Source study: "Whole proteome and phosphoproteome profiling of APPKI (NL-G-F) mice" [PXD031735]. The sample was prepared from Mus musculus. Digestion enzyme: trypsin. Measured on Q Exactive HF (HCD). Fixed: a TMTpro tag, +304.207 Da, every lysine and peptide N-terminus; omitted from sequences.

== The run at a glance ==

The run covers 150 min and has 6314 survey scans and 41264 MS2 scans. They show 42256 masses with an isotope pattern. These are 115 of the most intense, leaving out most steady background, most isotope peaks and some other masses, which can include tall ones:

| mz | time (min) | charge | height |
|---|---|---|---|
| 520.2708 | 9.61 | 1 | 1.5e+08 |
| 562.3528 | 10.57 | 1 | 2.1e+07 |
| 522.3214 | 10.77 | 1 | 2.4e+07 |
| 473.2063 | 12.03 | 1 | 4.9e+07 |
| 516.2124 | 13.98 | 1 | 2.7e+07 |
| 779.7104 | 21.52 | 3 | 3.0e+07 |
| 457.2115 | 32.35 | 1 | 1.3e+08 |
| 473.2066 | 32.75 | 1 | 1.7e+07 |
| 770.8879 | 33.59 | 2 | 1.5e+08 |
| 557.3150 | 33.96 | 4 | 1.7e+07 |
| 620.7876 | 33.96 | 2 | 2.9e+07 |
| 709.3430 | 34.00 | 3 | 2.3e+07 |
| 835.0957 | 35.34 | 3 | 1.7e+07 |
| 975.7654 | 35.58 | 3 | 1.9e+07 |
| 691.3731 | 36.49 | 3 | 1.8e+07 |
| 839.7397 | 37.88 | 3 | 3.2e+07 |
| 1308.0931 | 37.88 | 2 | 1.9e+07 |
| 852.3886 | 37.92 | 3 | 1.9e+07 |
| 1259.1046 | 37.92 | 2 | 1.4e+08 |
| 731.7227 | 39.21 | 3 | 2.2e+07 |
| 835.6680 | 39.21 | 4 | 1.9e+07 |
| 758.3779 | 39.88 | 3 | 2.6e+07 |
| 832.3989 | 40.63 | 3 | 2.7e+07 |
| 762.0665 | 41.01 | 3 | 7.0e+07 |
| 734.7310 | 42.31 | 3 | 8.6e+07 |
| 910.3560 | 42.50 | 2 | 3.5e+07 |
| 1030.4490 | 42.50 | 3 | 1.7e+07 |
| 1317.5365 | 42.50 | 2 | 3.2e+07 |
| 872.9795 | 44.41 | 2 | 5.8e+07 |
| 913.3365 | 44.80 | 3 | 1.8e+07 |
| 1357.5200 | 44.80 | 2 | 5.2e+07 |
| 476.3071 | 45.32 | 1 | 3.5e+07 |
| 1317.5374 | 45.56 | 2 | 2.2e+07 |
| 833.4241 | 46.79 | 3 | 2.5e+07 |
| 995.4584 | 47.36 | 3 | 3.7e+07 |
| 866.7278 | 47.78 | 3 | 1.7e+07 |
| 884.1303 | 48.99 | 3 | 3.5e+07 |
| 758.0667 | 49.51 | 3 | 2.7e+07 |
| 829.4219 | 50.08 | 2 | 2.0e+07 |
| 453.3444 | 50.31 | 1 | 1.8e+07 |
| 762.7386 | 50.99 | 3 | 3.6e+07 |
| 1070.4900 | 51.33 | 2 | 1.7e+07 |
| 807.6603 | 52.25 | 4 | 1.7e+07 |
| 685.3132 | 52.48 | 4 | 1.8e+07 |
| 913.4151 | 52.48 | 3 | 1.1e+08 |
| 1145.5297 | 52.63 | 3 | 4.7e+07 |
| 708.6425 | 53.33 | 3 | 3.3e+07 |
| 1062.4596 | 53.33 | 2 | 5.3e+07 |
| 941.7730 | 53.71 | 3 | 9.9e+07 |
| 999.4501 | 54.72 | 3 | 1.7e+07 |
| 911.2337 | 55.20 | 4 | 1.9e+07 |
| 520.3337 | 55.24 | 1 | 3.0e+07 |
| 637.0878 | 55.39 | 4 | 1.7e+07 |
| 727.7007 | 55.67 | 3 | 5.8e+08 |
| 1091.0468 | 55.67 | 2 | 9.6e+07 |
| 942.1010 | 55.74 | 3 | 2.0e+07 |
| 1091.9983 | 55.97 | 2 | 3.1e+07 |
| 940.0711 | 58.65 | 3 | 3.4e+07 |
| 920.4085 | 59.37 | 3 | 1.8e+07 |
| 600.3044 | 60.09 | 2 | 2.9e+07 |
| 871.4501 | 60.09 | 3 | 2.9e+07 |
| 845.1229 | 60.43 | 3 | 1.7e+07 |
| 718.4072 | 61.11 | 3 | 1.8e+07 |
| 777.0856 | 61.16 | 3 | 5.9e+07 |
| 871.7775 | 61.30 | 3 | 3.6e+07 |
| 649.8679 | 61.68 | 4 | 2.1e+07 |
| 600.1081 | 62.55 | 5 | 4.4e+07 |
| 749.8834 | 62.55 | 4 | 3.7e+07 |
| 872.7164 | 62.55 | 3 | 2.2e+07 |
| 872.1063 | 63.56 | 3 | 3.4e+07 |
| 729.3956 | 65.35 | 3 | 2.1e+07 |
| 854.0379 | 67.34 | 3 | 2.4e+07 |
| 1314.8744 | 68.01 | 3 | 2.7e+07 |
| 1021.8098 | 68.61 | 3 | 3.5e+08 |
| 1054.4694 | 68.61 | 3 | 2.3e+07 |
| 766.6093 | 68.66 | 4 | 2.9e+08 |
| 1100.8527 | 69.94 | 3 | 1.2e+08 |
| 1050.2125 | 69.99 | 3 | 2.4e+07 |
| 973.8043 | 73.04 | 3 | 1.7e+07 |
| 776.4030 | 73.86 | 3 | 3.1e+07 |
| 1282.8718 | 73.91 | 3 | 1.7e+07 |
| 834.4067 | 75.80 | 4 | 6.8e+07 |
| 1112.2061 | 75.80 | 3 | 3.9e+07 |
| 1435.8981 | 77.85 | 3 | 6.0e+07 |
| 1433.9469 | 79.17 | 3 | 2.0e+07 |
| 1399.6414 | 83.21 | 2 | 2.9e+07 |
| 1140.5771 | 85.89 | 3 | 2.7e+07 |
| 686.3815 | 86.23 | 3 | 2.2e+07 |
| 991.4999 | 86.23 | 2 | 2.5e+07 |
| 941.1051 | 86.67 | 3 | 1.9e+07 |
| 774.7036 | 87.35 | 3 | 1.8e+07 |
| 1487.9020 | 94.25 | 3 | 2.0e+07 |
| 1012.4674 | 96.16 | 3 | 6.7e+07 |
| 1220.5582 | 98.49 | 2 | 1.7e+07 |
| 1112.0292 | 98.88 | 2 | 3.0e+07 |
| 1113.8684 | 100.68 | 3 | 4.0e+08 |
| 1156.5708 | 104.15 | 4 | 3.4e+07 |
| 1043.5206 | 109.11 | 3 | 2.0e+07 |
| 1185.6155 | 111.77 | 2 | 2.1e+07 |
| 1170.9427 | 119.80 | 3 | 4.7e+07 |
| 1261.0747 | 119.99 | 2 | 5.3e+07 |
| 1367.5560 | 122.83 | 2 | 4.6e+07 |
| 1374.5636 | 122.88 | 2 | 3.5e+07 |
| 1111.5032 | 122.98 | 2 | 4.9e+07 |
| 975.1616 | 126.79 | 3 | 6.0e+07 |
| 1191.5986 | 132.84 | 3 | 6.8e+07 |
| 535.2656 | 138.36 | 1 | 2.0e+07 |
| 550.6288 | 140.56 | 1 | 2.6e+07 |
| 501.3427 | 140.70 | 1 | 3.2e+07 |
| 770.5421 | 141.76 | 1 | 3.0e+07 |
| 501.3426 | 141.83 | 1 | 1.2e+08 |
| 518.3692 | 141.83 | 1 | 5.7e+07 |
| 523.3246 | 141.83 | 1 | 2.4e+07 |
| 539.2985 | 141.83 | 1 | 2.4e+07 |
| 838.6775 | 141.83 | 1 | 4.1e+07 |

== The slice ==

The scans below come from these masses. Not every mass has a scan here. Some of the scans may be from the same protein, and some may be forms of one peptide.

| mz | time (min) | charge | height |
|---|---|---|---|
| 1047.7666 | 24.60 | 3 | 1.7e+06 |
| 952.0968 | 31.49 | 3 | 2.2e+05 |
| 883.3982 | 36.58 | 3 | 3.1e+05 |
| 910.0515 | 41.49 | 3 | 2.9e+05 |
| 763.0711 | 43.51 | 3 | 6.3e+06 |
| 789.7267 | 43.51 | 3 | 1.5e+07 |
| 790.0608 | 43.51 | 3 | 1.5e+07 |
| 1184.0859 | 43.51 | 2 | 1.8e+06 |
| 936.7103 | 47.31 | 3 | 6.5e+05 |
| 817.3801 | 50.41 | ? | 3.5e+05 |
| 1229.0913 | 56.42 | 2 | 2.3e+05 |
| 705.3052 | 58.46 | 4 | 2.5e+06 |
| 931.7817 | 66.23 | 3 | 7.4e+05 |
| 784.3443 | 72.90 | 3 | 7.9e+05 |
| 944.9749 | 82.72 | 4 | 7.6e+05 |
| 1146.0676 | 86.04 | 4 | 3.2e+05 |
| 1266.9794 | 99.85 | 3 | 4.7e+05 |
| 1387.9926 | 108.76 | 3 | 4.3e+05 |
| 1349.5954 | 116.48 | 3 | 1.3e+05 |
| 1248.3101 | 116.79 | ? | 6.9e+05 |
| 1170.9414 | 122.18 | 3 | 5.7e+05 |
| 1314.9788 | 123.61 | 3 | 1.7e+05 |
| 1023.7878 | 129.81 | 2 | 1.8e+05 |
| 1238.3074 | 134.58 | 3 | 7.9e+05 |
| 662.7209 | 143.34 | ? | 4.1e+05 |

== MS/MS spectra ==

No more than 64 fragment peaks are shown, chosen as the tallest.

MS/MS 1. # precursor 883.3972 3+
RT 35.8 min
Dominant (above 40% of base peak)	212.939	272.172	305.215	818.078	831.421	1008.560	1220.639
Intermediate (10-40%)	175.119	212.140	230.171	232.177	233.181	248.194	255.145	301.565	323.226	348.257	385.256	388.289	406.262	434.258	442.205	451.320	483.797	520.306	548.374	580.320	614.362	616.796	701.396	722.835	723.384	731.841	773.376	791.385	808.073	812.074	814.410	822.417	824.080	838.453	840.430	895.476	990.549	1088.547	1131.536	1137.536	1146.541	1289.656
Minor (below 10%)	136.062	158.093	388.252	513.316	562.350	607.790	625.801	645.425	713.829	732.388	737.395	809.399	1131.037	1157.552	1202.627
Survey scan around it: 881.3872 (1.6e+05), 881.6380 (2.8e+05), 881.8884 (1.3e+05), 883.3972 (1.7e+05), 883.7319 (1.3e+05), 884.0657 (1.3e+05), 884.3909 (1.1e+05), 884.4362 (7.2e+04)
Suggested sequence: TNS(+79.97)SDSERS(+79.97)PDLGHSTQIPR - 0.40; alternatively TNSS(+79.97)DSERS(+79.97)PDLGHSTQIPR - 0.30; alternatively TNSSDS(+79.97)ERS(+79.97)PDLGHSTQIPR - 0.25
These differ only in where the modification sits.
From: Phosphofurin acidic cluster sorting protein 1 (Pacs1, Q8K212)
Marked peaks, assuming the first: {"y1-NH3+": 158.09, "y1+": 175.12, "y2-NH3+": 255.15, "y2+": 272.17, "whole tag": 305.22, "y3+": 385.26, "b1+": 406.26, "y4+": 513.32, "b2+": 520.31, "y5+": 614.36, "y6+": 701.40, "y13-H3PO4++": 723.38, "b5-H3PO4+": 791.39, "y15-H3PO4++": 831.42, "y7+": 838.45, "y8+": 895.48, "y9-H2O+": 990.55, "y9+": 1008.56, "y11-H2O+": 1202.63, "y11+": 1220.64, "y12-H3PO4+": 1289.66}

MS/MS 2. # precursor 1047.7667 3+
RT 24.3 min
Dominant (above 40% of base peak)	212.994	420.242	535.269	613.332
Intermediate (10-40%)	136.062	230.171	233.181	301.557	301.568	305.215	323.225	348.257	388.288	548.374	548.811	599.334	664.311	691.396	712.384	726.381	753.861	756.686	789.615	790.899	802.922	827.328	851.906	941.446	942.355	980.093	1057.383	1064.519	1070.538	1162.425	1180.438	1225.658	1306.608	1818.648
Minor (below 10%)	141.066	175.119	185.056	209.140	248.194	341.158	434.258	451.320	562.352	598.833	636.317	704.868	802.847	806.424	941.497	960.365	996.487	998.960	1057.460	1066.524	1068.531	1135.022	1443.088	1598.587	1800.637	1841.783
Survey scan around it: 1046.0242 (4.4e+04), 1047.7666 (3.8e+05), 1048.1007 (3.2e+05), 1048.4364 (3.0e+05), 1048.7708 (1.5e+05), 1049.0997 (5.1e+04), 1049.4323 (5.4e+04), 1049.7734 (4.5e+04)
Suggested sequence: DDEKEPEEGEDDRDS(+79.97)ANGEDDS - 0.85; alternatively none of these - 0.15
From: Heterogeneous nuclear ribonucleoproteins C1/C2 (Hnrnpc, Q9Z204)
Marked peaks: {"whole tag": 305.22, "b1+": 420.24, "b2+": 535.27, "b4++": 548.81, "b5++": 613.33, "a3+": 636.32, "b3+": 664.31, "int(EKE)": 691.40, "b7++": 726.38, "b8++": 790.90, "int(DEKE)": 806.42, "b11++": 941.45, "b12++": 998.96, "y11-H3PO4+": 1162.43, "b5+": 1225.66, "y17-H3PO4+": 1818.65}

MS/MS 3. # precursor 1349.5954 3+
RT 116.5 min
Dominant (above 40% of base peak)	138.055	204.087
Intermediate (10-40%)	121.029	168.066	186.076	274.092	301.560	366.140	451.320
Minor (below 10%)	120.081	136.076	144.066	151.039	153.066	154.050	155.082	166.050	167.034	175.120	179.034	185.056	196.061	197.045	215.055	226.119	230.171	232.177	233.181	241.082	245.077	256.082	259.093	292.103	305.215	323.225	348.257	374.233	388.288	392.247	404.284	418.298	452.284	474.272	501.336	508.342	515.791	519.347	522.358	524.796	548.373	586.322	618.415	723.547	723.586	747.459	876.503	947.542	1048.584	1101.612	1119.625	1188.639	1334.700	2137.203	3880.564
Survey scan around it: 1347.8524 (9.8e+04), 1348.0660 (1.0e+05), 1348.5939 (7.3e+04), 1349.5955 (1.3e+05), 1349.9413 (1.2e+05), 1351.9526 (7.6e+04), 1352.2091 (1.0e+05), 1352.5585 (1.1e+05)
Suggested sequence: LTVEEATASVSEGGGLQGISM(+15.99)KDS(+79.97)DEEDEEDD - 0.30; alternatively LTVEEATAS(+79.97)VSEGGGLQGISM(+15.99)KDSDEEDEEDD - 0.25; alternatively LTVEEATASVSEGGGLQGIS(+79.97)M(+15.99)KDSDEEDEEDD - 0.20; alternatively LTVEEATASVS(+79.97)EGGGLQGISM(+15.99)KDSDEEDEEDD - 0.10
These differ only in where the modification sits.
From: Calcium-dependent secretion activator 1 (Cadps, Q80TJ1)
Marked peaks, assuming the first: {"whole tag": 305.22, "b1+": 418.30, "b2-H2O+": 501.34, "b2+": 519.35, "b3+": 618.42, "b4+": 747.46, "b5+": 876.50, "b6+": 947.54, "b7+": 1048.58, "b8-H2O+": 1101.61, "b8+": 1119.63, "b9-H2O+": 1188.64}

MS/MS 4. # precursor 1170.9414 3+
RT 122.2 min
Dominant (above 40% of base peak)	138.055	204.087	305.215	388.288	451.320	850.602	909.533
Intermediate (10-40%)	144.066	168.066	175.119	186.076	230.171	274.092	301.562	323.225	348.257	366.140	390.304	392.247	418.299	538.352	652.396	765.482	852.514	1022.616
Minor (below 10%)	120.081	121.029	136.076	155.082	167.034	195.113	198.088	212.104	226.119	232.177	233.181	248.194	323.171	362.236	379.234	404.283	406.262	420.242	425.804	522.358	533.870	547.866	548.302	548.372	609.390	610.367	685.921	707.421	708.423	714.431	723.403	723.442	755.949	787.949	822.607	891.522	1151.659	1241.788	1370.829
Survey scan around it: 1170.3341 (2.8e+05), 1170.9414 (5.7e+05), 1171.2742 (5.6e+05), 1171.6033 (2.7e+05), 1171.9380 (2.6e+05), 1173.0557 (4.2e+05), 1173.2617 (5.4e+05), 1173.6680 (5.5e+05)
Suggested sequence: LKPFFEGM(+15.99)SQS(+79.97)SSQTEIGSLNSK - 0.20; alternatively LKPFFEGM(+15.99)SQSS(+79.97)SQTEIGSLNSK - 0.20; alternatively LKPFFEGM(+15.99)SQSSS(+79.97)QTEIGSLNSK - 0.20; alternatively LKPFFEGM(+15.99)S(+79.97)QSSSQTEIGSLNSK - 0.15; alternatively none of these - 0.25
These differ only in where the modification sits.
From: Phosphofurin acidic cluster sorting protein 1 (Pacs1, Q8K212)
Marked peaks, assuming the first: {"imm. F": 120.08, "whole tag": 305.22, "a1+": 390.30, "b1+": 418.30, "b2++": 425.80, "y1+": 451.32, "y2+": 538.35, "b4++": 547.87, "b4++ isotope": 548.37, "y3+": 652.40, "b6++": 685.92, "b7++": 714.43, "y4+": 765.48, "b8++": 787.95, "a2+": 822.61, "b2+": 850.60, "y5+": 852.51, "y6-H2O+": 891.52, "y6+": 909.53, "y7+": 1022.62, "y8+": 1151.66, "b5+": 1241.79, "b6+": 1370.83}

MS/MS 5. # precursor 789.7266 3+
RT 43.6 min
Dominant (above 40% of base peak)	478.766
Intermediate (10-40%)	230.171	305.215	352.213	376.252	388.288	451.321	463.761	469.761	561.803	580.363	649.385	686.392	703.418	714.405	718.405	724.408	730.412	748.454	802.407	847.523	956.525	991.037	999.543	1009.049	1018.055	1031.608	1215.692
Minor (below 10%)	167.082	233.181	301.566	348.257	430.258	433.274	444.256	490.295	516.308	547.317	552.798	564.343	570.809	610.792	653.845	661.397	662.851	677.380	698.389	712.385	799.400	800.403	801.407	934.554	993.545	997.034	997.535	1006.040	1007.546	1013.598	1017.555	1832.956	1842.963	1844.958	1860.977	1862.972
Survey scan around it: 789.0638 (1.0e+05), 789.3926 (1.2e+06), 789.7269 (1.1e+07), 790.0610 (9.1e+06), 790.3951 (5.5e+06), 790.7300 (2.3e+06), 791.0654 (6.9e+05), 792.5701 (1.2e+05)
Suggested sequence: AGGGRPSS(+79.97)PSPSVVS(+79.97)EK - 0.98
From: Calcium-dependent secretion activator 1 (Cadps, Q80TJ1)
Marked peaks: {"whole tag": 305.22, "a1+": 348.26, "b5++": 352.21, "b1+": 376.25, "b2+": 433.27, "b7++": 444.26, "y1+": 451.32, "b8-H3PO4++": 478.77, "b3+": 490.30, "y7-H3PO4++": 516.31, "b4+": 547.32, "b10-H3PO4++": 570.81, "y2+": 580.36, "b10-H2O++": 610.79, "y3-H3PO4+": 649.39, "b12-H3PO4++": 662.85, "b5-NH3+": 686.39, "b5+": 703.42, "b13-H3PO4++": 712.39, "y4-H3PO4+": 748.45, "y5-H3PO4+": 847.52, "y6-H3PO4+": 934.55, "b8-H3PO4+": 956.53, "y7-H3PO4+": 1031.61, "y9-H3PO4+": 1215.69}

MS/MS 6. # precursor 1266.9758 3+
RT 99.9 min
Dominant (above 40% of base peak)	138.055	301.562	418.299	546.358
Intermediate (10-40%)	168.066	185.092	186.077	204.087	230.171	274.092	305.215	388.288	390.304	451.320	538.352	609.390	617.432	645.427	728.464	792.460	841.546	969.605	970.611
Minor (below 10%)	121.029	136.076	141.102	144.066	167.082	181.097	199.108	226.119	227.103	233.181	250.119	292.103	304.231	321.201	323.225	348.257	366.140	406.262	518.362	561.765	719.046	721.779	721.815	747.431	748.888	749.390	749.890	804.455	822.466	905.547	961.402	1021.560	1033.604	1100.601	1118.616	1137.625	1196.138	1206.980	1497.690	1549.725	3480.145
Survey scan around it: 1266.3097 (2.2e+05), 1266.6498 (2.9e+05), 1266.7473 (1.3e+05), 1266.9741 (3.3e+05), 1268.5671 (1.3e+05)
Suggested sequence: LQVM(+15.99)IQPSEDIVRPENGPEQPQAGSS(+79.97)ASK at M+2 - 0.60; alternatively LQVM(+15.99)IQPSEDIVRPENGPEQPQAGS(+79.97)SASK at M+2 - 0.25
These differ only in where the modification sits.
From: Sodium- and chloride-dependent GABA transporter 1 (Slc6a1, P31648)
Marked peaks, assuming the first: {"whole tag": 305.22, "a1+": 390.30, "b1+": 418.30, "y1+": 451.32, "a2+": 518.36, "y2+": 538.35, "b2+": 546.36, "y3+": 609.39, "a3+": 617.43, "b3+": 645.43, "b4-CH4SO+": 728.46, "b4+": 792.46, "y6-H3PO4+": 822.47, "b5-CH4SO+": 841.55, "b5+": 905.55, "b6-CH4SO+": 969.61, "b6-CH4SO+ isotope": 970.61, "y8-H3PO4+": 1021.56, "b6+": 1033.60, "y9-H3PO4+": 1118.62}

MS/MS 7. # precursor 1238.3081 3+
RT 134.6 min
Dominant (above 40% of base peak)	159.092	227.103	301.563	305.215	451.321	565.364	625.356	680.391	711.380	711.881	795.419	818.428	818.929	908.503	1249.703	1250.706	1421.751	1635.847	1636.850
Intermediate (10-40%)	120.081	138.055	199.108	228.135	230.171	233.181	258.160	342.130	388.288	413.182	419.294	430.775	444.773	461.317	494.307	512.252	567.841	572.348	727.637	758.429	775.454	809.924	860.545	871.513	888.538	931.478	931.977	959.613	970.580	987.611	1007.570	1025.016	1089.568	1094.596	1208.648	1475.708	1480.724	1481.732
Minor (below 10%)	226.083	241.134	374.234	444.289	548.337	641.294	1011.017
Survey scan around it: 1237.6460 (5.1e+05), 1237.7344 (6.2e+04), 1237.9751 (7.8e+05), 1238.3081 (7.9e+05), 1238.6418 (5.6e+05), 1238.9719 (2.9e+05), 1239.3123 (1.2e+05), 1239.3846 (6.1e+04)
Suggested sequence: RQWIVFDGDVDPEWVENLNSVLDDNK at M+2 - 0.98
From: Cytoplasmic dynein 1 heavy chain 1 (Dync1h1, Q9JHU4)
Marked peaks: {"imm. F": 120.08, "imm. W": 159.09, "int(PE-CO)": 199.11, "int(PE)": 227.10, "int(NL)": 228.14, "whole tag": 305.22, "int(DPE)": 342.13, "int(PEW)": 413.18, "b4++": 444.77, "y1+": 451.32, "b1+": 461.32, "b5++": 494.31, "int(PEWV)": 512.25, "y2-NH3+": 548.34, "y2+": 565.36, "b6++": 567.84, "b2-NH3+": 572.35, "b7++": 625.36, "int(PEWVE)": 641.29, "y3+": 680.39, "b9++": 711.38, "b9++ isotope": 711.88, "b3-NH3+": 758.43, "b3+": 775.45, "y4+": 795.42, "b11++": 818.43, "b11++ isotope": 818.93, "a4+": 860.55, "b4-NH3+": 871.51, "b4+": 888.54, "y5+": 908.50, "b13++": 931.48, "b13++ isotope": 931.98, "a5+": 959.61, "b5-NH3+": 970.58, "b5+": 987.61, "y6+": 1007.57, "y7+": 1094.60, "y8+": 1208.65, "b7+": 1249.70, "b7+ isotope": 1250.71, "b9+": 1421.75, "b11+": 1635.85, "b11+ isotope": 1636.85}

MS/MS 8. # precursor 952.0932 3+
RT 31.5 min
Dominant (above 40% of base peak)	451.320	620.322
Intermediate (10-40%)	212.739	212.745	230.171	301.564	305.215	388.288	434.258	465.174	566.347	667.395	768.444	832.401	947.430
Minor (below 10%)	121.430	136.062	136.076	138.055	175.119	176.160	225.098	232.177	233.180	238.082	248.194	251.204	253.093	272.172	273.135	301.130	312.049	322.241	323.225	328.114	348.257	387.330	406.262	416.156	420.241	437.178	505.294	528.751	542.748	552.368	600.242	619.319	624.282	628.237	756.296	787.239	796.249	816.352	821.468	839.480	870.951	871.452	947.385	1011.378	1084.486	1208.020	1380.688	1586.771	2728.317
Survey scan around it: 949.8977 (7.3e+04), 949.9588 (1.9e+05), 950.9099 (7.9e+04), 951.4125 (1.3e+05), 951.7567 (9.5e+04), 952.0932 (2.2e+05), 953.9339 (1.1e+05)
Suggested sequence: EADPDDHYQ(+0.98)S(+79.97)GEGTQATTDK - 0.35; alternatively EADPDDHYQSGEGT(+79.97)QATTDK at M+1 - 0.30; alternatively EADPDDHYQS(+79.97)GEGTQATTDK at M+1 - 0.20; alternatively none of these - 0.15
From: Inositol 1,4,5-trisphosphate-gated calcium channel ITPR1 (Itpr1, P11881)
Marked peaks, assuming the first: {"imm. Y": 136.08, "int(DH-CO)": 225.10, "int(DH)": 253.09, "int(HY-CO)": 273.14, "int(HY)": 301.13, "whole tag": 305.22, "int(DPD)": 328.11, "a1+": 406.26, "int(DHY)": 416.16, "y5++": 420.24, "b1+": 434.26, "y1+": 451.32, "int(PDDH)": 465.17, "b2+": 505.29, "b7++": 542.75, "y2+": 566.35, "y9-NH3++": 619.32, "b3+": 620.32, "b8++": 624.28, "int(PDDHY)": 628.24, "y3+": 667.40, "y4+": 768.44, "y5-H2O+": 821.47, "b5+": 832.40, "y5+": 839.48, "b6+": 947.43, "b7+": 1084.49, "y11-H3PO4+": 1380.69}

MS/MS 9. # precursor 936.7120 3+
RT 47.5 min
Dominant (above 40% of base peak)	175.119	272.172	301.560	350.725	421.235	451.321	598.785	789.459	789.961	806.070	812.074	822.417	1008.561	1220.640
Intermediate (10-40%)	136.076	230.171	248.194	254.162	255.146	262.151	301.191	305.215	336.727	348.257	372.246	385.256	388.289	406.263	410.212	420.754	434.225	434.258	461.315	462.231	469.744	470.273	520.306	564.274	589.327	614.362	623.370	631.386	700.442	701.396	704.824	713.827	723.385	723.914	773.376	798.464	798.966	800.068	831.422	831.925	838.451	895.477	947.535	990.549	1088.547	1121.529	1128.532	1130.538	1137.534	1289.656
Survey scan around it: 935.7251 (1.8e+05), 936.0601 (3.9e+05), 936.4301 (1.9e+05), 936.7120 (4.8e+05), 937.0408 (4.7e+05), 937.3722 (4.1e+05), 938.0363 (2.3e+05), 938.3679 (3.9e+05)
Suggested sequence: TNS(+79.97)S(+79.97)DS(+79.97)ERS(+79.97)PDLGHSTQIPR - 0.90
From: Phosphofurin acidic cluster sorting protein 1 (Pacs1, Q8K212)
Marked peaks: {"y1+": 175.12, "y2-H2O+": 254.16, "y2-NH3+": 255.15, "y2+": 272.17, "whole tag": 305.22, "y3+": 385.26, "b1+": 406.26, "b2+": 520.31, "b3-H3PO4+": 589.33, "y5+": 614.36, "y6+": 701.40, "y13-H3PO4++": 723.39, "y7+": 838.45, "y8+": 895.48, "y9-H2O+": 990.55, "y9+": 1008.56, "y11+": 1220.64, "y12-H3PO4+": 1289.66}

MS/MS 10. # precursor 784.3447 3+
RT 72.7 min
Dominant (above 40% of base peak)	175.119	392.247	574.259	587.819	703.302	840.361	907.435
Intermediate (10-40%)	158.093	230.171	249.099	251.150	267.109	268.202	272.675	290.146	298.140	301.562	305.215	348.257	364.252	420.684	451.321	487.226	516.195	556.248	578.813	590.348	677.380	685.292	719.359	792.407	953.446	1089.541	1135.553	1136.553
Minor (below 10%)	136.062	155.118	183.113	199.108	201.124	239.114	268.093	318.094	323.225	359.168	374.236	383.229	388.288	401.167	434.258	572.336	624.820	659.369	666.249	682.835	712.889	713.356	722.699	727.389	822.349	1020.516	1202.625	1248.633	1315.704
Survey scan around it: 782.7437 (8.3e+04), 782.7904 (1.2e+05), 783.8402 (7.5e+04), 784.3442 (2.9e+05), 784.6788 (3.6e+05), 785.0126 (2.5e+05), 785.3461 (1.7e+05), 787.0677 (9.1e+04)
Suggested sequence: SPTSDDIS(+79.97)LLHESQS(+79.97)DR - 0.95
From: RING finger protein 11 (Rnf11, Q9QYK7)
Marked peaks: {"y1-NH3+": 158.09, "y1+": 175.12, "int(PT)": 199.11, "int(HE-CO)": 239.11, "int(HE-H2O)": 249.10, "int(LH)": 251.15, "int(HE)": 267.11, "y2+": 290.15, "whole tag": 305.22, "int(SDD)": 318.09, "y3-H3PO4+": 359.17, "a1+": 364.25, "b1+": 392.25, "int(PTSD)": 401.17, "y7-H3PO4++": 420.68, "y4-H3PO4+": 487.23, "int(PTSDD)": 516.20, "b3-H2O+": 572.34, "y5-H3PO4+": 574.26, "b3+": 590.35, "b4-H2O+": 659.37, "b4+": 677.38, "y6-H3PO4+": 703.30, "b5+": 792.41, "y7-H3PO4+": 840.36, "b6+": 907.44, "y8-H3PO4+": 953.45, "b7+": 1020.52, "b8-H3PO4+": 1089.54, "b9-H3PO4+": 1202.63, "b10-H3PO4+": 1315.70}

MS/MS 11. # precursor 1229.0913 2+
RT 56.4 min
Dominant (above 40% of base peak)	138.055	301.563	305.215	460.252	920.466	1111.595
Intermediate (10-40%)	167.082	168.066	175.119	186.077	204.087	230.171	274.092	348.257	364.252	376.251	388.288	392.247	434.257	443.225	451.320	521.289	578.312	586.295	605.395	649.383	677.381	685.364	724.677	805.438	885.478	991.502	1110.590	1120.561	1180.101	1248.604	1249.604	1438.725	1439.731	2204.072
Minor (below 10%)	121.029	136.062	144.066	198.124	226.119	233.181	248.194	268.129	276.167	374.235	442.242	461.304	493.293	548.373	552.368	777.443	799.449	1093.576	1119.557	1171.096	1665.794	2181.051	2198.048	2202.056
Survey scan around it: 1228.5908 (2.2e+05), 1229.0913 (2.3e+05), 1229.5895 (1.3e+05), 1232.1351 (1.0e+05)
Suggested sequence: SEGVQDAQEPQSLVGS(+79.97)PSTR at M+1 - 0.99
From: Rho guanine nucleotide exchange factor 12 (Arhgef12, F8VQN6)
Marked peaks: {"y1+": 175.12, "int(PQ-CO)": 198.12, "int(PQ)": 226.12, "y2+": 276.17, "whole tag": 305.22, "a1+": 364.25, "b1+": 392.25, "y4-H2O+": 442.24, "y4-NH3+": 443.23, "y4+": 460.25, "a2+": 493.29, "b2+": 521.29, "b3+": 578.31, "y6-H3PO4+": 586.30, "a4+": 649.38, "b4+": 677.38, "y7-H3PO4+": 685.36, "a5+": 777.44, "b5+": 805.44, "y9-H3PO4+": 885.48, "b6+": 920.47, "b7+": 991.50, "y11-H3PO4+": 1110.59, "y11-H3PO4+ isotope": 1111.60, "b8+": 1119.56, "b8+ isotope": 1120.56, "b9+": 1248.60, "b9+ isotope": 1249.60, "y14-H3PO4+": 1438.73, "y14-H3PO4+ isotope": 1439.73}

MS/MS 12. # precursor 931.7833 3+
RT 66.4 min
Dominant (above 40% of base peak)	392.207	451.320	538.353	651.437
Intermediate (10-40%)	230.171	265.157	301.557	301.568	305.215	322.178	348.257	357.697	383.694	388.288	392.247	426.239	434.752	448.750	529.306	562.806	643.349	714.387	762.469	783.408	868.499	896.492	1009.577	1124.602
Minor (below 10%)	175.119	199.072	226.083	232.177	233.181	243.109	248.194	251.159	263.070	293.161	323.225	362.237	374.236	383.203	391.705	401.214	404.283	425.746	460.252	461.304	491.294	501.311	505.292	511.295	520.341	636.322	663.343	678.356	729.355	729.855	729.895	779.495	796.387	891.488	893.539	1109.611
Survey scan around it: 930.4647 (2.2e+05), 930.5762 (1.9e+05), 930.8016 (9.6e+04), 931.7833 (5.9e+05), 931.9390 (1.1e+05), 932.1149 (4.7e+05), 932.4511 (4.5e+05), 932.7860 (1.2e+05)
Suggested sequence: SHNAS(+79.97)IIDM(+15.99)GEESENQLSK - 0.99
From: Calcium-dependent secretion activator 1 (Cadps, Q80TJ1)
Marked peaks: {"int(NQ)": 243.11, "int(DM(+15.99))": 263.07, "b2++": 265.16, "whole tag": 305.22, "b3++": 322.18, "b4++": 357.70, "b5-H3PO4++": 392.21, "b1+": 392.25, "b6-H3PO4++": 448.75, "y1+": 451.32, "a2+": 501.31, "b7-H3PO4++": 505.29, "b2-H2O+": 511.30, "y2-H2O+": 520.34, "b2+": 529.31, "y2+": 538.35, "b8-H3PO4++": 562.81, "b9-H3PO4++": 636.32, "b3+": 643.35, "y3+": 651.44, "b4+": 714.39, "b11-H3PO4++": 729.36, "b11-H3PO4++ isotope": 729.86, "y4-NH3+": 762.47, "y4+": 779.50, "b5-H3PO4+": 783.41, "y5+": 893.54, "b6-H3PO4+": 896.49, "b7-H3PO4+": 1009.58, "y7+": 1109.61, "b8-H3PO4+": 1124.60}

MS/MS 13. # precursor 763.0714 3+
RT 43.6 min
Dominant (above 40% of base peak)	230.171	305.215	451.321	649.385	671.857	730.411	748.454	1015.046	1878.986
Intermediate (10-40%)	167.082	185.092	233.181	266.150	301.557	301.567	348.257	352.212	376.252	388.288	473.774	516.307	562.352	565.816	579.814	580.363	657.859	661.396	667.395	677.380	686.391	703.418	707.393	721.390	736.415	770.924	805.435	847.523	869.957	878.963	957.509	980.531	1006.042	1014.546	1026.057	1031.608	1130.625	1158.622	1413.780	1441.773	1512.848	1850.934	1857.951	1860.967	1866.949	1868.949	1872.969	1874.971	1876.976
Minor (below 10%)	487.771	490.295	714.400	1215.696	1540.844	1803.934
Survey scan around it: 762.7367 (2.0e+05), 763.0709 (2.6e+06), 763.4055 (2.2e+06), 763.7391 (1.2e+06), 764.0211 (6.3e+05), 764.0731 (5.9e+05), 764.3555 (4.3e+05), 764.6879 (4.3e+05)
Compared with scan 5, the neutral mass is about 79.97 Da lighter. The peaks in common include scan 5's b1+, b3+, b5+, b5++, y1+ and y2+.
Suggested sequence: AGGGRPSSPSPSVVS(+79.97)EK - 0.99
From: Calcium-dependent secretion activator 1 (Cadps, Q80TJ1)
Marked peaks: {"int(PS-H2O)": 167.08, "int(PS)": 185.09, "whole tag": 305.22, "a1+": 348.26, "b5++": 352.21, "b1+": 376.25, "y1+": 451.32, "b8++": 487.77, "b3+": 490.30, "y7-H3PO4++": 516.31, "y2-H2O+": 562.35, "b10++": 579.81, "y2+": 580.36, "y3-H3PO4+": 649.39, "b12++": 671.86, "b5-NH3+": 686.39, "b5+": 703.42, "b13++": 721.39, "precursor-H3PO4+++": 730.41, "y4-H3PO4+": 748.45, "b14++": 770.92, "b15-H3PO4++": 805.44, "y5-H3PO4+": 847.52, "b16-H3PO4++": 869.96, "b8-NH3+": 957.51, "y7-H3PO4+": 1031.61, "a10+": 1130.63, "b10+": 1158.62, "y9-H3PO4+": 1215.70, "a13+": 1413.78, "b13+": 1441.77, "a14+": 1512.85, "b14+": 1540.84}

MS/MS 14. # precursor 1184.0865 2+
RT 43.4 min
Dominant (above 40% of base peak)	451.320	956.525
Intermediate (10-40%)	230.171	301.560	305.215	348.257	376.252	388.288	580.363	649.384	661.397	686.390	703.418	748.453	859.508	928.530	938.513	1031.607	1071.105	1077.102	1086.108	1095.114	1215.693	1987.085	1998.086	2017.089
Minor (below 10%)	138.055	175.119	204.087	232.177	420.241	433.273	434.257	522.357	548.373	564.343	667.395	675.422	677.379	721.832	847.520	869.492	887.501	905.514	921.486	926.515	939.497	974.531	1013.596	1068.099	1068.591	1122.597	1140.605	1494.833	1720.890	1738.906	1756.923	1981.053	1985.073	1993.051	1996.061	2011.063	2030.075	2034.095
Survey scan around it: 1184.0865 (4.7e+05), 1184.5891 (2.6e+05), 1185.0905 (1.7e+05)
The same neutral mass as scan 5, at another charge and at about the same time. The peaks in common include scan 5's b1+, b2+, b5+, y1+ and y2+.
Suggested sequence: AGGGRPSS(+79.97)PSPSVVS(+79.97)EK - 0.80; alternatively AGGGRPSSPS(+79.97)PSVVS(+79.97)EK - 0.15
These differ only in where the modification sits.
From: Calcium-dependent secretion activator 1 (Cadps, Q80TJ1)
Marked peaks, assuming the first: {"whole tag": 305.22, "a1+": 348.26, "b1+": 376.25, "b2+": 433.27, "y1+": 451.32, "y2+": 580.36, "y3-H3PO4+": 649.38, "a5+": 675.42, "b5-NH3+": 686.39, "b5+": 703.42, "y4-H3PO4+": 748.45, "y5-H3PO4+": 847.52, "a7+": 859.51, "b7-H2O+": 869.49, "b7+": 887.50, "b8-H3PO4+": 956.53, "y7-H3PO4+": 1031.61, "b10-H3PO4+": 1140.61, "y9-H3PO4+": 1215.69}

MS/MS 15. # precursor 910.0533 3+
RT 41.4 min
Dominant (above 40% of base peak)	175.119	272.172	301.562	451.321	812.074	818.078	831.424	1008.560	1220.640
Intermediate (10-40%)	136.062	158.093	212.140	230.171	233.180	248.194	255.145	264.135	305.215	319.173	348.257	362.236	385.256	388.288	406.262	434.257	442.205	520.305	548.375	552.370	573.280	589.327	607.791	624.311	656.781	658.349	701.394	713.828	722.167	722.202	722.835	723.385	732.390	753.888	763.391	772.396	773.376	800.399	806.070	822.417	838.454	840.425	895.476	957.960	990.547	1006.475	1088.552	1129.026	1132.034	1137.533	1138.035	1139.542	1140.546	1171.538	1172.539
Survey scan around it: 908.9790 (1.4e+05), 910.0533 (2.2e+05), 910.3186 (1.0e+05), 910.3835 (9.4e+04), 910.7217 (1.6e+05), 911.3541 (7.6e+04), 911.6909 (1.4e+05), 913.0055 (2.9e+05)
Relative to scan 9, the neutral mass is about 79.98 Da lighter. Recurring here: scan 9's y1+, y2+, y3+, y6+, y7+, y8+, y9+ and y11+.
Suggested sequence: TNS(+79.97)S(+79.97)DSERS(+79.97)PDLGHSTQIPR - 0.85; alternatively TNS(+79.97)S(+79.97)DS(+79.97)ERSPDLGHSTQIPR - 0.05; alternatively TNS(+79.97)SDS(+79.97)ERS(+79.97)PDLGHSTQIPR - 0.05
These differ only in where the modification sits.
From: Phosphofurin acidic cluster sorting protein 1 (Pacs1, Q8K212)
Marked peaks, assuming the first: {"y1-NH3+": 158.09, "y1+": 175.12, "y2-NH3+": 255.15, "y2+": 272.17, "whole tag": 305.22, "y3+": 385.26, "b1+": 406.26, "b2+": 520.31, "b3-H3PO4+": 589.33, "y6+": 701.39, "y13-H3PO4++": 723.39, "y15-H3PO4++": 831.42, "y7+": 838.45, "y8+": 895.48, "y9-H2O+": 990.55, "y9+": 1008.56, "y11+": 1220.64}

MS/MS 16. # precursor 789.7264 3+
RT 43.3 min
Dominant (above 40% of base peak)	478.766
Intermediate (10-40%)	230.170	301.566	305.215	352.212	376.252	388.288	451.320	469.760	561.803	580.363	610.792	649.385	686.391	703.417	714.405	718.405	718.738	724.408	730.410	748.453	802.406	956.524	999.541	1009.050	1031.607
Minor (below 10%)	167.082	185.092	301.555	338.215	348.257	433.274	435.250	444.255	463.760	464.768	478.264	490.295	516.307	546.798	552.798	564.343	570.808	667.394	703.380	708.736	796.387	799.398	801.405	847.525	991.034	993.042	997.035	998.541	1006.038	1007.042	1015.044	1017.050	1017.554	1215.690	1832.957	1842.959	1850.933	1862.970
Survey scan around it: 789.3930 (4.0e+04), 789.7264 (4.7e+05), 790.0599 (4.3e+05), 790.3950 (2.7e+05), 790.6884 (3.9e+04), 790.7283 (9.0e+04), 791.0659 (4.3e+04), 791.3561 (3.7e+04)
Same precursor as scan 5 and at about the same time. The peaks in common include that scan's b1+, b2+, b3+, b5+, b5++, b7++, y1+ and y2+.
Suggested sequence: AGGGRPSS(+79.97)PSPSVVS(+79.97)EK - 0.85; alternatively AGGGRPS(+79.97)SPSPSVVS(+79.97)EK - 0.10
These differ only in where the modification sits.
From: Calcium-dependent secretion activator 1 (Cadps, Q80TJ1)
Marked peaks, assuming the first: {"int(PS-H2O)": 167.08, "int(PS)": 185.09, "whole tag": 305.22, "a1+": 348.26, "b5++": 352.21, "b1+": 376.25, "b2+": 433.27, "b7-H2O++": 435.25, "b7++": 444.26, "y1+": 451.32, "b8-H3PO4++": 478.77, "b3+": 490.30, "y7-H3PO4++": 516.31, "b10-H3PO4++": 570.81, "y2+": 580.36, "b10-H2O++": 610.79, "y3-H3PO4+": 649.39, "b5-NH3+": 686.39, "b5+": 703.42, "y4-H3PO4+": 748.45, "y5-H3PO4+": 847.53, "b8-H3PO4+": 956.52, "y7-H3PO4+": 1031.61, "y9-H3PO4+": 1215.69}

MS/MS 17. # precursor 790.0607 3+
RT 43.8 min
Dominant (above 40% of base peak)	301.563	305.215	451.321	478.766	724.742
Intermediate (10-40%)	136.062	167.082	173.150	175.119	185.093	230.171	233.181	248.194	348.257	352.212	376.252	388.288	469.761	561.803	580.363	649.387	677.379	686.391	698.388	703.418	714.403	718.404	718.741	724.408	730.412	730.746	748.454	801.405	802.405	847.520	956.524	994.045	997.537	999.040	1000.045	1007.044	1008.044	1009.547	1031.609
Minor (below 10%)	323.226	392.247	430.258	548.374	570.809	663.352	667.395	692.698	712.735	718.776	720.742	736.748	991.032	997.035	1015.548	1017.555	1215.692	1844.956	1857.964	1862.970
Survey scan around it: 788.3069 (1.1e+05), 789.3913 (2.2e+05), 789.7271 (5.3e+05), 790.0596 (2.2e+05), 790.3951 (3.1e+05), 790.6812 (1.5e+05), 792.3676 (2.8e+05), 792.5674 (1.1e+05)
Suggested sequence: AGGGRPSS(+79.97)PSPSVVS(+79.97)EK at M+1 - 0.85; alternatively AGGGRPS(+79.97)SPSPSVVS(+79.97)EK at M+1 - 0.10
These differ only in where the modification sits.
From: Calcium-dependent secretion activator 1 (Cadps, Q80TJ1)
Marked peaks, assuming the first: {"whole tag": 305.22, "a1+": 348.26, "b5++": 352.21, "b1+": 376.25, "y1+": 451.32, "b8-H3PO4++": 478.77, "b10-H3PO4++": 570.81, "y2+": 580.36, "y3-H3PO4+": 649.39, "b5-NH3+": 686.39, "b5+": 703.42, "y4-H3PO4+": 748.45, "y5-H3PO4+": 847.52, "b8-H3PO4+": 956.52, "y7-H3PO4+": 1031.61, "y9-H3PO4+": 1215.69}

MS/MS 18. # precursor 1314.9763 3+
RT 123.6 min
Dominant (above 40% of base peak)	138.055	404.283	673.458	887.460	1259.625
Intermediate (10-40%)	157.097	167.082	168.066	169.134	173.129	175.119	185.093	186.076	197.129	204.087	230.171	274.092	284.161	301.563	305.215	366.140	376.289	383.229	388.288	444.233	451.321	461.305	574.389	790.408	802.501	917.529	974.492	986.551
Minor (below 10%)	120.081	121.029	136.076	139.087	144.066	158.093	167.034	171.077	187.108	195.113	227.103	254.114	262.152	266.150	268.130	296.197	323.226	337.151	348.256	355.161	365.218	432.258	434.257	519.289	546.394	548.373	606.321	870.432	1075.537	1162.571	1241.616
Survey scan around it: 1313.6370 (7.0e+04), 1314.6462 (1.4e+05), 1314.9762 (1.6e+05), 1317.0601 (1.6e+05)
Suggested sequence: VGLVEDS(+79.97)PSTAGDGDDSPVVSLTVPSTSPPSSSGLSR at M+2 - 0.85; alternatively VGLVEDSPSTAGDGDDS(+79.97)PVVSLTVPSTSPPSSSGLSR at M+2 - 0.05
These differ only in where the modification sits.
From: Phosphofurin acidic cluster sorting protein 1 (Pacs1, Q8K212)
Marked peaks, assuming the first: {"int(PS-CO)": 157.10, "y1-NH3+": 158.09, "int(PS-H2O)": 167.08, "int(PV-CO)": 169.13, "y1+": 175.12, "int(PS)": 185.09, "int(VS)": 187.11, "int(PP)": 195.11, "int(PV)": 197.13, "y2+": 262.15, "int(SPV-H2O)": 266.15, "int(SPV)": 284.16, "int(PVV)": 296.20, "whole tag": 305.22, "a1+": 376.29, "int(SPVV)": 383.23, "b1+": 404.28, "y4+": 432.26, "y9++": 444.23, "b2+": 461.31, "y5+": 519.29, "a3+": 546.39, "b3+": 574.39, "y6+": 606.32, "b4+": 673.46, "y8+": 790.41, "b5+": 802.50, "y9-NH3+": 870.43, "y9+": 887.46, "b6+": 917.53, "y10+": 974.49, "b7-H3PO4+": 986.55, "y11+": 1075.54, "y12+": 1162.57, "y13-H2O+": 1241.62, "y13+": 1259.63}

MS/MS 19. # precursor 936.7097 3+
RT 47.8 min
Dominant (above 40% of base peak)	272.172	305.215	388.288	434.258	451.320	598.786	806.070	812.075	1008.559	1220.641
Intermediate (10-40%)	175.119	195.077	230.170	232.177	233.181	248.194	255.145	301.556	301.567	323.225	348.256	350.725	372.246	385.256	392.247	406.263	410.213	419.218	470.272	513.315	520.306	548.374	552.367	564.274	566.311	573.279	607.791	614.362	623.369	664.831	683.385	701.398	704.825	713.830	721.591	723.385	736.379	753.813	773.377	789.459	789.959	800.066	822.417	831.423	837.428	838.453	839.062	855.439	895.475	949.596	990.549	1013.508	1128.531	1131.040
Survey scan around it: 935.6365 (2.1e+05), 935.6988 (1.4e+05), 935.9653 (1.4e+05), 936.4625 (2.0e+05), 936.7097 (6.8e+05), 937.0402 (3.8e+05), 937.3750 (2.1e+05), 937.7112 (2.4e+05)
The same precursor as scan 9 and at about the same time. Shared peaks include that scan's y2+, y3+, y5+, y6+, y7+, y8+, y9+ and y11+.
Suggested sequence: TNS(+79.97)S(+79.97)DS(+79.97)ERS(+79.97)PDLGHSTQIPR - 0.90
From: Phosphofurin acidic cluster sorting protein 1 (Pacs1, Q8K212)
Marked peaks: {"y1+": 175.12, "y2-NH3+": 255.15, "y2+": 272.17, "whole tag": 305.22, "y3+": 385.26, "b1+": 406.26, "y4+": 513.32, "b2+": 520.31, "y5+": 614.36, "y6-H2O+": 683.39, "y6+": 701.40, "y13-H3PO4++": 723.39, "y7+": 838.45, "y8+": 895.48, "y9-H2O+": 990.55, "y9+": 1008.56, "y11+": 1220.64}

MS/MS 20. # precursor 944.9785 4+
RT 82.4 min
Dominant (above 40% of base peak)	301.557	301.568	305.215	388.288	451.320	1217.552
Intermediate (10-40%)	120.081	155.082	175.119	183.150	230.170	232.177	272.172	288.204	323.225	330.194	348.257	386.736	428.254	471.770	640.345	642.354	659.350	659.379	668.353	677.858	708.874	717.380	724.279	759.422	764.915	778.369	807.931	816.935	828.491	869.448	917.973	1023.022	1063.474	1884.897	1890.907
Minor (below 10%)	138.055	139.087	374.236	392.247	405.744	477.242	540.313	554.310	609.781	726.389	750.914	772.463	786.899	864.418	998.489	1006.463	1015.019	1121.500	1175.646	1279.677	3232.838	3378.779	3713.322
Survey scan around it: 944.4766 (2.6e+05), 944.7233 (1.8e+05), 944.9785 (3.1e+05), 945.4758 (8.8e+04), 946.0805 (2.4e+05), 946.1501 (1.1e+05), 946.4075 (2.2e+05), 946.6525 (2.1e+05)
Suggested sequence: RES(+79.97)LTSFGNGPLSPGGPSKPGGGGGGPGSSSTSR at M+2 - 0.90
From: Inositol 1,4,5-trisphosphate-gated calcium channel ITPR1 (Itpr1, P11881)
Marked peaks: {"imm. F": 120.08, "y1+": 175.12, "whole tag": 305.22, "b3-H3PO4++": 330.19, "b4-H3PO4++": 386.74, "b5-H2O++": 477.24, "b7-H3PO4++": 554.31, "b3-H3PO4+": 659.38, "b10-H3PO4++": 668.35, "b4-H3PO4+": 772.46, "y8+": 778.37, "b13-H3PO4++": 816.94, "int(PGGPSK)": 828.49, "y12+": 1006.46, "y21++": 1023.02, "y13+": 1063.47, "y15+": 1217.55, "b19++": 1279.68, "b15+": 1884.90}

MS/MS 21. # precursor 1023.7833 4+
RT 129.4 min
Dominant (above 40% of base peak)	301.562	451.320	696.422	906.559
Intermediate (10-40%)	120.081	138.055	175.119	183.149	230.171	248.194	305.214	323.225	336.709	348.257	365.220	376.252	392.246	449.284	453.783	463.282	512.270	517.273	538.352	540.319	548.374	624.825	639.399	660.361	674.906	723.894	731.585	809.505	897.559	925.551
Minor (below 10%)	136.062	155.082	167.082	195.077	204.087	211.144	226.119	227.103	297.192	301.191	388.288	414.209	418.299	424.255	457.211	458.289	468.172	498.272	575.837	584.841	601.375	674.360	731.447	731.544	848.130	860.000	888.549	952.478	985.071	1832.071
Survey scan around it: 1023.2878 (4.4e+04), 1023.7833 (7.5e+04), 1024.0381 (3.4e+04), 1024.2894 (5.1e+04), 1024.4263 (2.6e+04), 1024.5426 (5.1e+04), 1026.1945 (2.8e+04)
Suggested sequence: RAS(+79.97)AGPVPGAVVIAEGLHPS(+79.97)LPSPTGN(+0.98)STPLGTSK - 0.30; alternatively RAS(+79.97)AGPVPGAVVIAEGLHPSLPS(+79.97)PTGNSTPLGTSK at M+1 - 0.20; alternatively RAS(+79.97)AGPVPGAVVIAEGLHPSLPSPTGNST(+79.97)PLGTSK at M+1 - 0.15; alternatively RAS(+79.97)AGPVPGAVVIAEGLHPS(+79.97)LPSPTGNSTPLGTSK at M+1 - 0.05; alternatively none of these - 0.30
From: TBC1 domain family member 10B (Tbc1d10b, Q8BHL3), if the peptide is right
Marked peaks, assuming the first: {"int(GP)": 155.08, "int(LP-CO)": 183.15, "int(LP)": 211.14, "int(AGP)": 226.12, "b3-H3PO4++": 301.19, "whole tag": 305.21, "b4-H3PO4++": 336.71, "b5-H3PO4++": 365.22, "b5++": 414.21, "int(PGAVV)": 424.26, "y1+": 451.32, "y6++": 453.78, "b7-H3PO4++": 463.28, "b7++": 512.27, "y2+": 538.35, "b9-H3PO4++": 540.32, "b10-H3PO4++": 575.84, "b3-H3PO4+": 601.38, "b10++": 624.83, "y3+": 639.40, "b11++": 674.36, "b12-H3PO4++": 674.91, "y4+": 696.42, "b12++": 723.89, "b13-H3PO4++": 731.45, "y5+": 809.51, "b16-H3PO4++": 860.00, "y6-H2O+": 888.55, "y6+": 906.56, "b7-H3PO4+": 925.55, "b18-H3PO4++": 985.07, "b17-H3PO4+": 1832.07}

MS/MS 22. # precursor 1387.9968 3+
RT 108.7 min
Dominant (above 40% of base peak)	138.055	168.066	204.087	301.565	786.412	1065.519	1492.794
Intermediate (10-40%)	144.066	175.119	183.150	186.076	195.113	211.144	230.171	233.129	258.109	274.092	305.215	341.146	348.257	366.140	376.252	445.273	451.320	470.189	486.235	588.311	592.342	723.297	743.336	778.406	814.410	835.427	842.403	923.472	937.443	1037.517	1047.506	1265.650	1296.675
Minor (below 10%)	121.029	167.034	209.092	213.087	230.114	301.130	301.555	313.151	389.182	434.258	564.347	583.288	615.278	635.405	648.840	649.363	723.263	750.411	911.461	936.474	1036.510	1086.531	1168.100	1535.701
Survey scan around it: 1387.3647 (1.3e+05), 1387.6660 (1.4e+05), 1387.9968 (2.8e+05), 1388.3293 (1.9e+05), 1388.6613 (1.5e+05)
Suggested sequence: AS(+79.97)FGEGTEPDQEPPPPYQEQVPVPIYHPTPSQTR at M+2 - 0.90
From: RING finger protein 11 (Rnf11, Q9QYK7)
Marked peaks: {"y1+": 175.12, "whole tag": 305.22, "int(PSQ)": 313.15, "int(PDQ)": 341.15, "a1+": 348.26, "b1+": 376.25, "int(PYQ)": 389.18, "b2-H3PO4+": 445.27, "int(EPDQ)": 470.19, "int(PPYQ)": 486.24, "int(PPPYQ)": 583.29, "y5+": 588.31, "b3-H3PO4+": 592.34, "int(PPYQE)": 615.28, "y11++": 648.84, "b4-H3PO4+": 649.36, "int(PPYQEQ)": 743.34, "b5-H3PO4+": 778.41, "y7+": 786.41, "b6-H3PO4+": 835.43, "y8+": 923.47, "b7-H3PO4+": 936.47, "b8-H3PO4+": 1065.52, "y9+": 1086.53, "y11+": 1296.68, "y13+": 1492.79}

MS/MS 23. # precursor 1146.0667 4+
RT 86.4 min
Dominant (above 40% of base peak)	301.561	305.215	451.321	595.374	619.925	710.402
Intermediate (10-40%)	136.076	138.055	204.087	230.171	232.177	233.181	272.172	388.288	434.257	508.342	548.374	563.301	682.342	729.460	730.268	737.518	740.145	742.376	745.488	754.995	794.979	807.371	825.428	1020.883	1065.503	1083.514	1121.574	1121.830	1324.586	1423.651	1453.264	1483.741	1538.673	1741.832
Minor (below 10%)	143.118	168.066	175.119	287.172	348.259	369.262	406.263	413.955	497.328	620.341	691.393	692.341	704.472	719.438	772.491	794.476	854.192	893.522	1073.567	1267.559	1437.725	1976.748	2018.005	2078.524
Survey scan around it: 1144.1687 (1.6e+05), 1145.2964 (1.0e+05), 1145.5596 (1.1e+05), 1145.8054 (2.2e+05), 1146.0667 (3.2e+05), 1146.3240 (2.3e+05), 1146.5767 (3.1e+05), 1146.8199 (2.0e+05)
Suggested sequence: EEEDKEDEEKPKIEDVGS(+79.97)DEEDDSGK - 0.99
From: Heat shock protein HSP 90-beta (Hsp90ab1, P11499)
Marked peaks: {"whole tag": 305.22, "a1+": 406.26, "b1+": 434.26, "y1+": 451.32, "y2+": 508.34, "b2+": 563.30, "y3+": 595.37, "b5++": 620.34, "int(EEK)": 691.39, "b3+": 692.34, "y4+": 710.40, "b7++": 742.38, "int(PKIE)": 772.49, "b4+": 807.37, "y5+": 825.43, "b15+++": 1020.88, "y7-H2O+": 1065.50, "y7+": 1083.51, "precursor-H3PO4++++": 1121.57, "precursor-H3PO4++++ isotope": 1121.83, "y9-H3PO4+": 1267.56, "y10-H3PO4+": 1324.59, "y11-H3PO4+": 1423.65, "b7+": 1483.74, "y12-H3PO4+": 1538.67, "b9+": 1741.83}

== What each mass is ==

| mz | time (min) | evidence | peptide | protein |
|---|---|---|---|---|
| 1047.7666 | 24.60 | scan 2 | DDEKEPEEGEDDRDS(+79.97)ANGEDDS | Hnrnpc |
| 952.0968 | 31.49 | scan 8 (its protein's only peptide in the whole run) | EADPDDHYQ(+0.98)S(+79.97)GEGTQATTDK (modification uncertain) | Itpr1 (rests on one peptide) |
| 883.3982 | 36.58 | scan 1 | TNS(+79.97)SDSERS(+79.97)PDLGHSTQIPR (site uncertain) | Pacs1 |
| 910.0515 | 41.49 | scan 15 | TNS(+79.97)S(+79.97)DSERS(+79.97)PDLGHSTQIPR (site uncertain) | Pacs1 |
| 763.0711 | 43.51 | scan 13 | AGGGRPSSPSPSVVS(+79.97)EK | Cadps |
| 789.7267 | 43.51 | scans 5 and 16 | AGGGRPSS(+79.97)PSPSVVS(+79.97)EK | Cadps |
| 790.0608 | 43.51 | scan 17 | AGGGRPSS(+79.97)PSPSVVS(+79.97)EK at M+1 (site uncertain) | Cadps |
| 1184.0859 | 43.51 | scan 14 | AGGGRPSS(+79.97)PSPSVVS(+79.97)EK (site uncertain) | Cadps |
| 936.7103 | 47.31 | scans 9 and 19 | TNS(+79.97)S(+79.97)DS(+79.97)ERS(+79.97)PDLGHSTQIPR | Pacs1 |
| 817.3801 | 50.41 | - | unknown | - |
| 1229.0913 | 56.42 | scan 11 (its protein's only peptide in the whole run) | SEGVQDAQEPQSLVGS(+79.97)PSTR at M+1 | Arhgef12 (rests on one peptide) |
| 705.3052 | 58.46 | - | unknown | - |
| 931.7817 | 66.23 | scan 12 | SHNAS(+79.97)IIDM(+15.99)GEESENQLSK | Cadps |
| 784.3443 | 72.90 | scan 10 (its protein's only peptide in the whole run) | SPTSDDIS(+79.97)LLHESQS(+79.97)DR | Rnf11 (rests on one peptide) |
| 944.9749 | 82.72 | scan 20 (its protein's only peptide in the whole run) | RES(+79.97)LTSFGNGPLSPGGPSKPGGGGGGPGSSSTSR at M+2 | Itpr1 (rests on one peptide) |
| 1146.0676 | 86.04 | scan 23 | EEEDKEDEEKPKIEDVGS(+79.97)DEEDDSGK | Hsp90ab1 |
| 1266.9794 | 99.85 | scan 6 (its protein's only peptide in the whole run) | LQVM(+15.99)IQPSEDIVRPENGPEQPQAGSS(+79.97)ASK at M+2 (site uncertain) | Slc6a1 (rests on one peptide) |
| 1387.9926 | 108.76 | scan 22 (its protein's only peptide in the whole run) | AS(+79.97)FGEGTEPDQEPPPPYQEQVPVPIYHPTPSQTR at M+2 | Rnf11 (rests on one peptide) |
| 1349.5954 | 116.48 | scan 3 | LTVEEATASVSEGGGLQGISM(+15.99)KDS(+79.97)DEEDEEDD (site uncertain) | Cadps |
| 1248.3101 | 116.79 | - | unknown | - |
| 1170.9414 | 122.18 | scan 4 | LKPFFEGM(+15.99)SQS(+79.97)SSQTEIGSLNSK (site uncertain) | Pacs1 |
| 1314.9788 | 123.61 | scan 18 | VGLVEDS(+79.97)PSTAGDGDDSPVVSLTVPSTSPPSSSGLSR at M+2 (site uncertain) | Pacs1 |
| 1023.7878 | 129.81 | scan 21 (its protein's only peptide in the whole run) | RAS(+79.97)AGPVPGAVVIAEGLHPS(+79.97)LPSPTGN(+0.98)STPLGTSK (only a guess) | Tbc1d10b, if the peptide is right (rests on one peptide) |
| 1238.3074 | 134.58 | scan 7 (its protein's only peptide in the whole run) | RQWIVFDGDVDPEWVENLNSVLDDNK at M+2 | Dync1h1 (rests on one peptide) |
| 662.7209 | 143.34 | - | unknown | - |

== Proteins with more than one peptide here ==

- Scans 1, 4, 9, 15, 18 and 19: 3 peptides of Phosphofurin acidic cluster sorting protein 1 (Pacs1, Q8K212). These scans cover residues 397-419, 524-543 and 752-788 of its 961 residues.
- Scans 3, 5, 12, 13, 14, 16 and 17: 3 peptides of Calcium-dependent secretion activator 1 (Cadps, Q80TJ1). These scans cover residues 82-98, 371-389 and 1324-1355 of its 1355 residues.
- Scans 8 and 20: 2 peptides of Inositol 1,4,5-trisphosphate-gated calcium channel ITPR1 (Itpr1, P11881). These scans cover residues 1753-1786 and 1932-1951 of its 2749 residues.
- Scans 10 and 22: 2 peptides of RING finger protein 11 (Rnf11, Q9QYK7). These scans cover residues 7-57 of its 154 residues.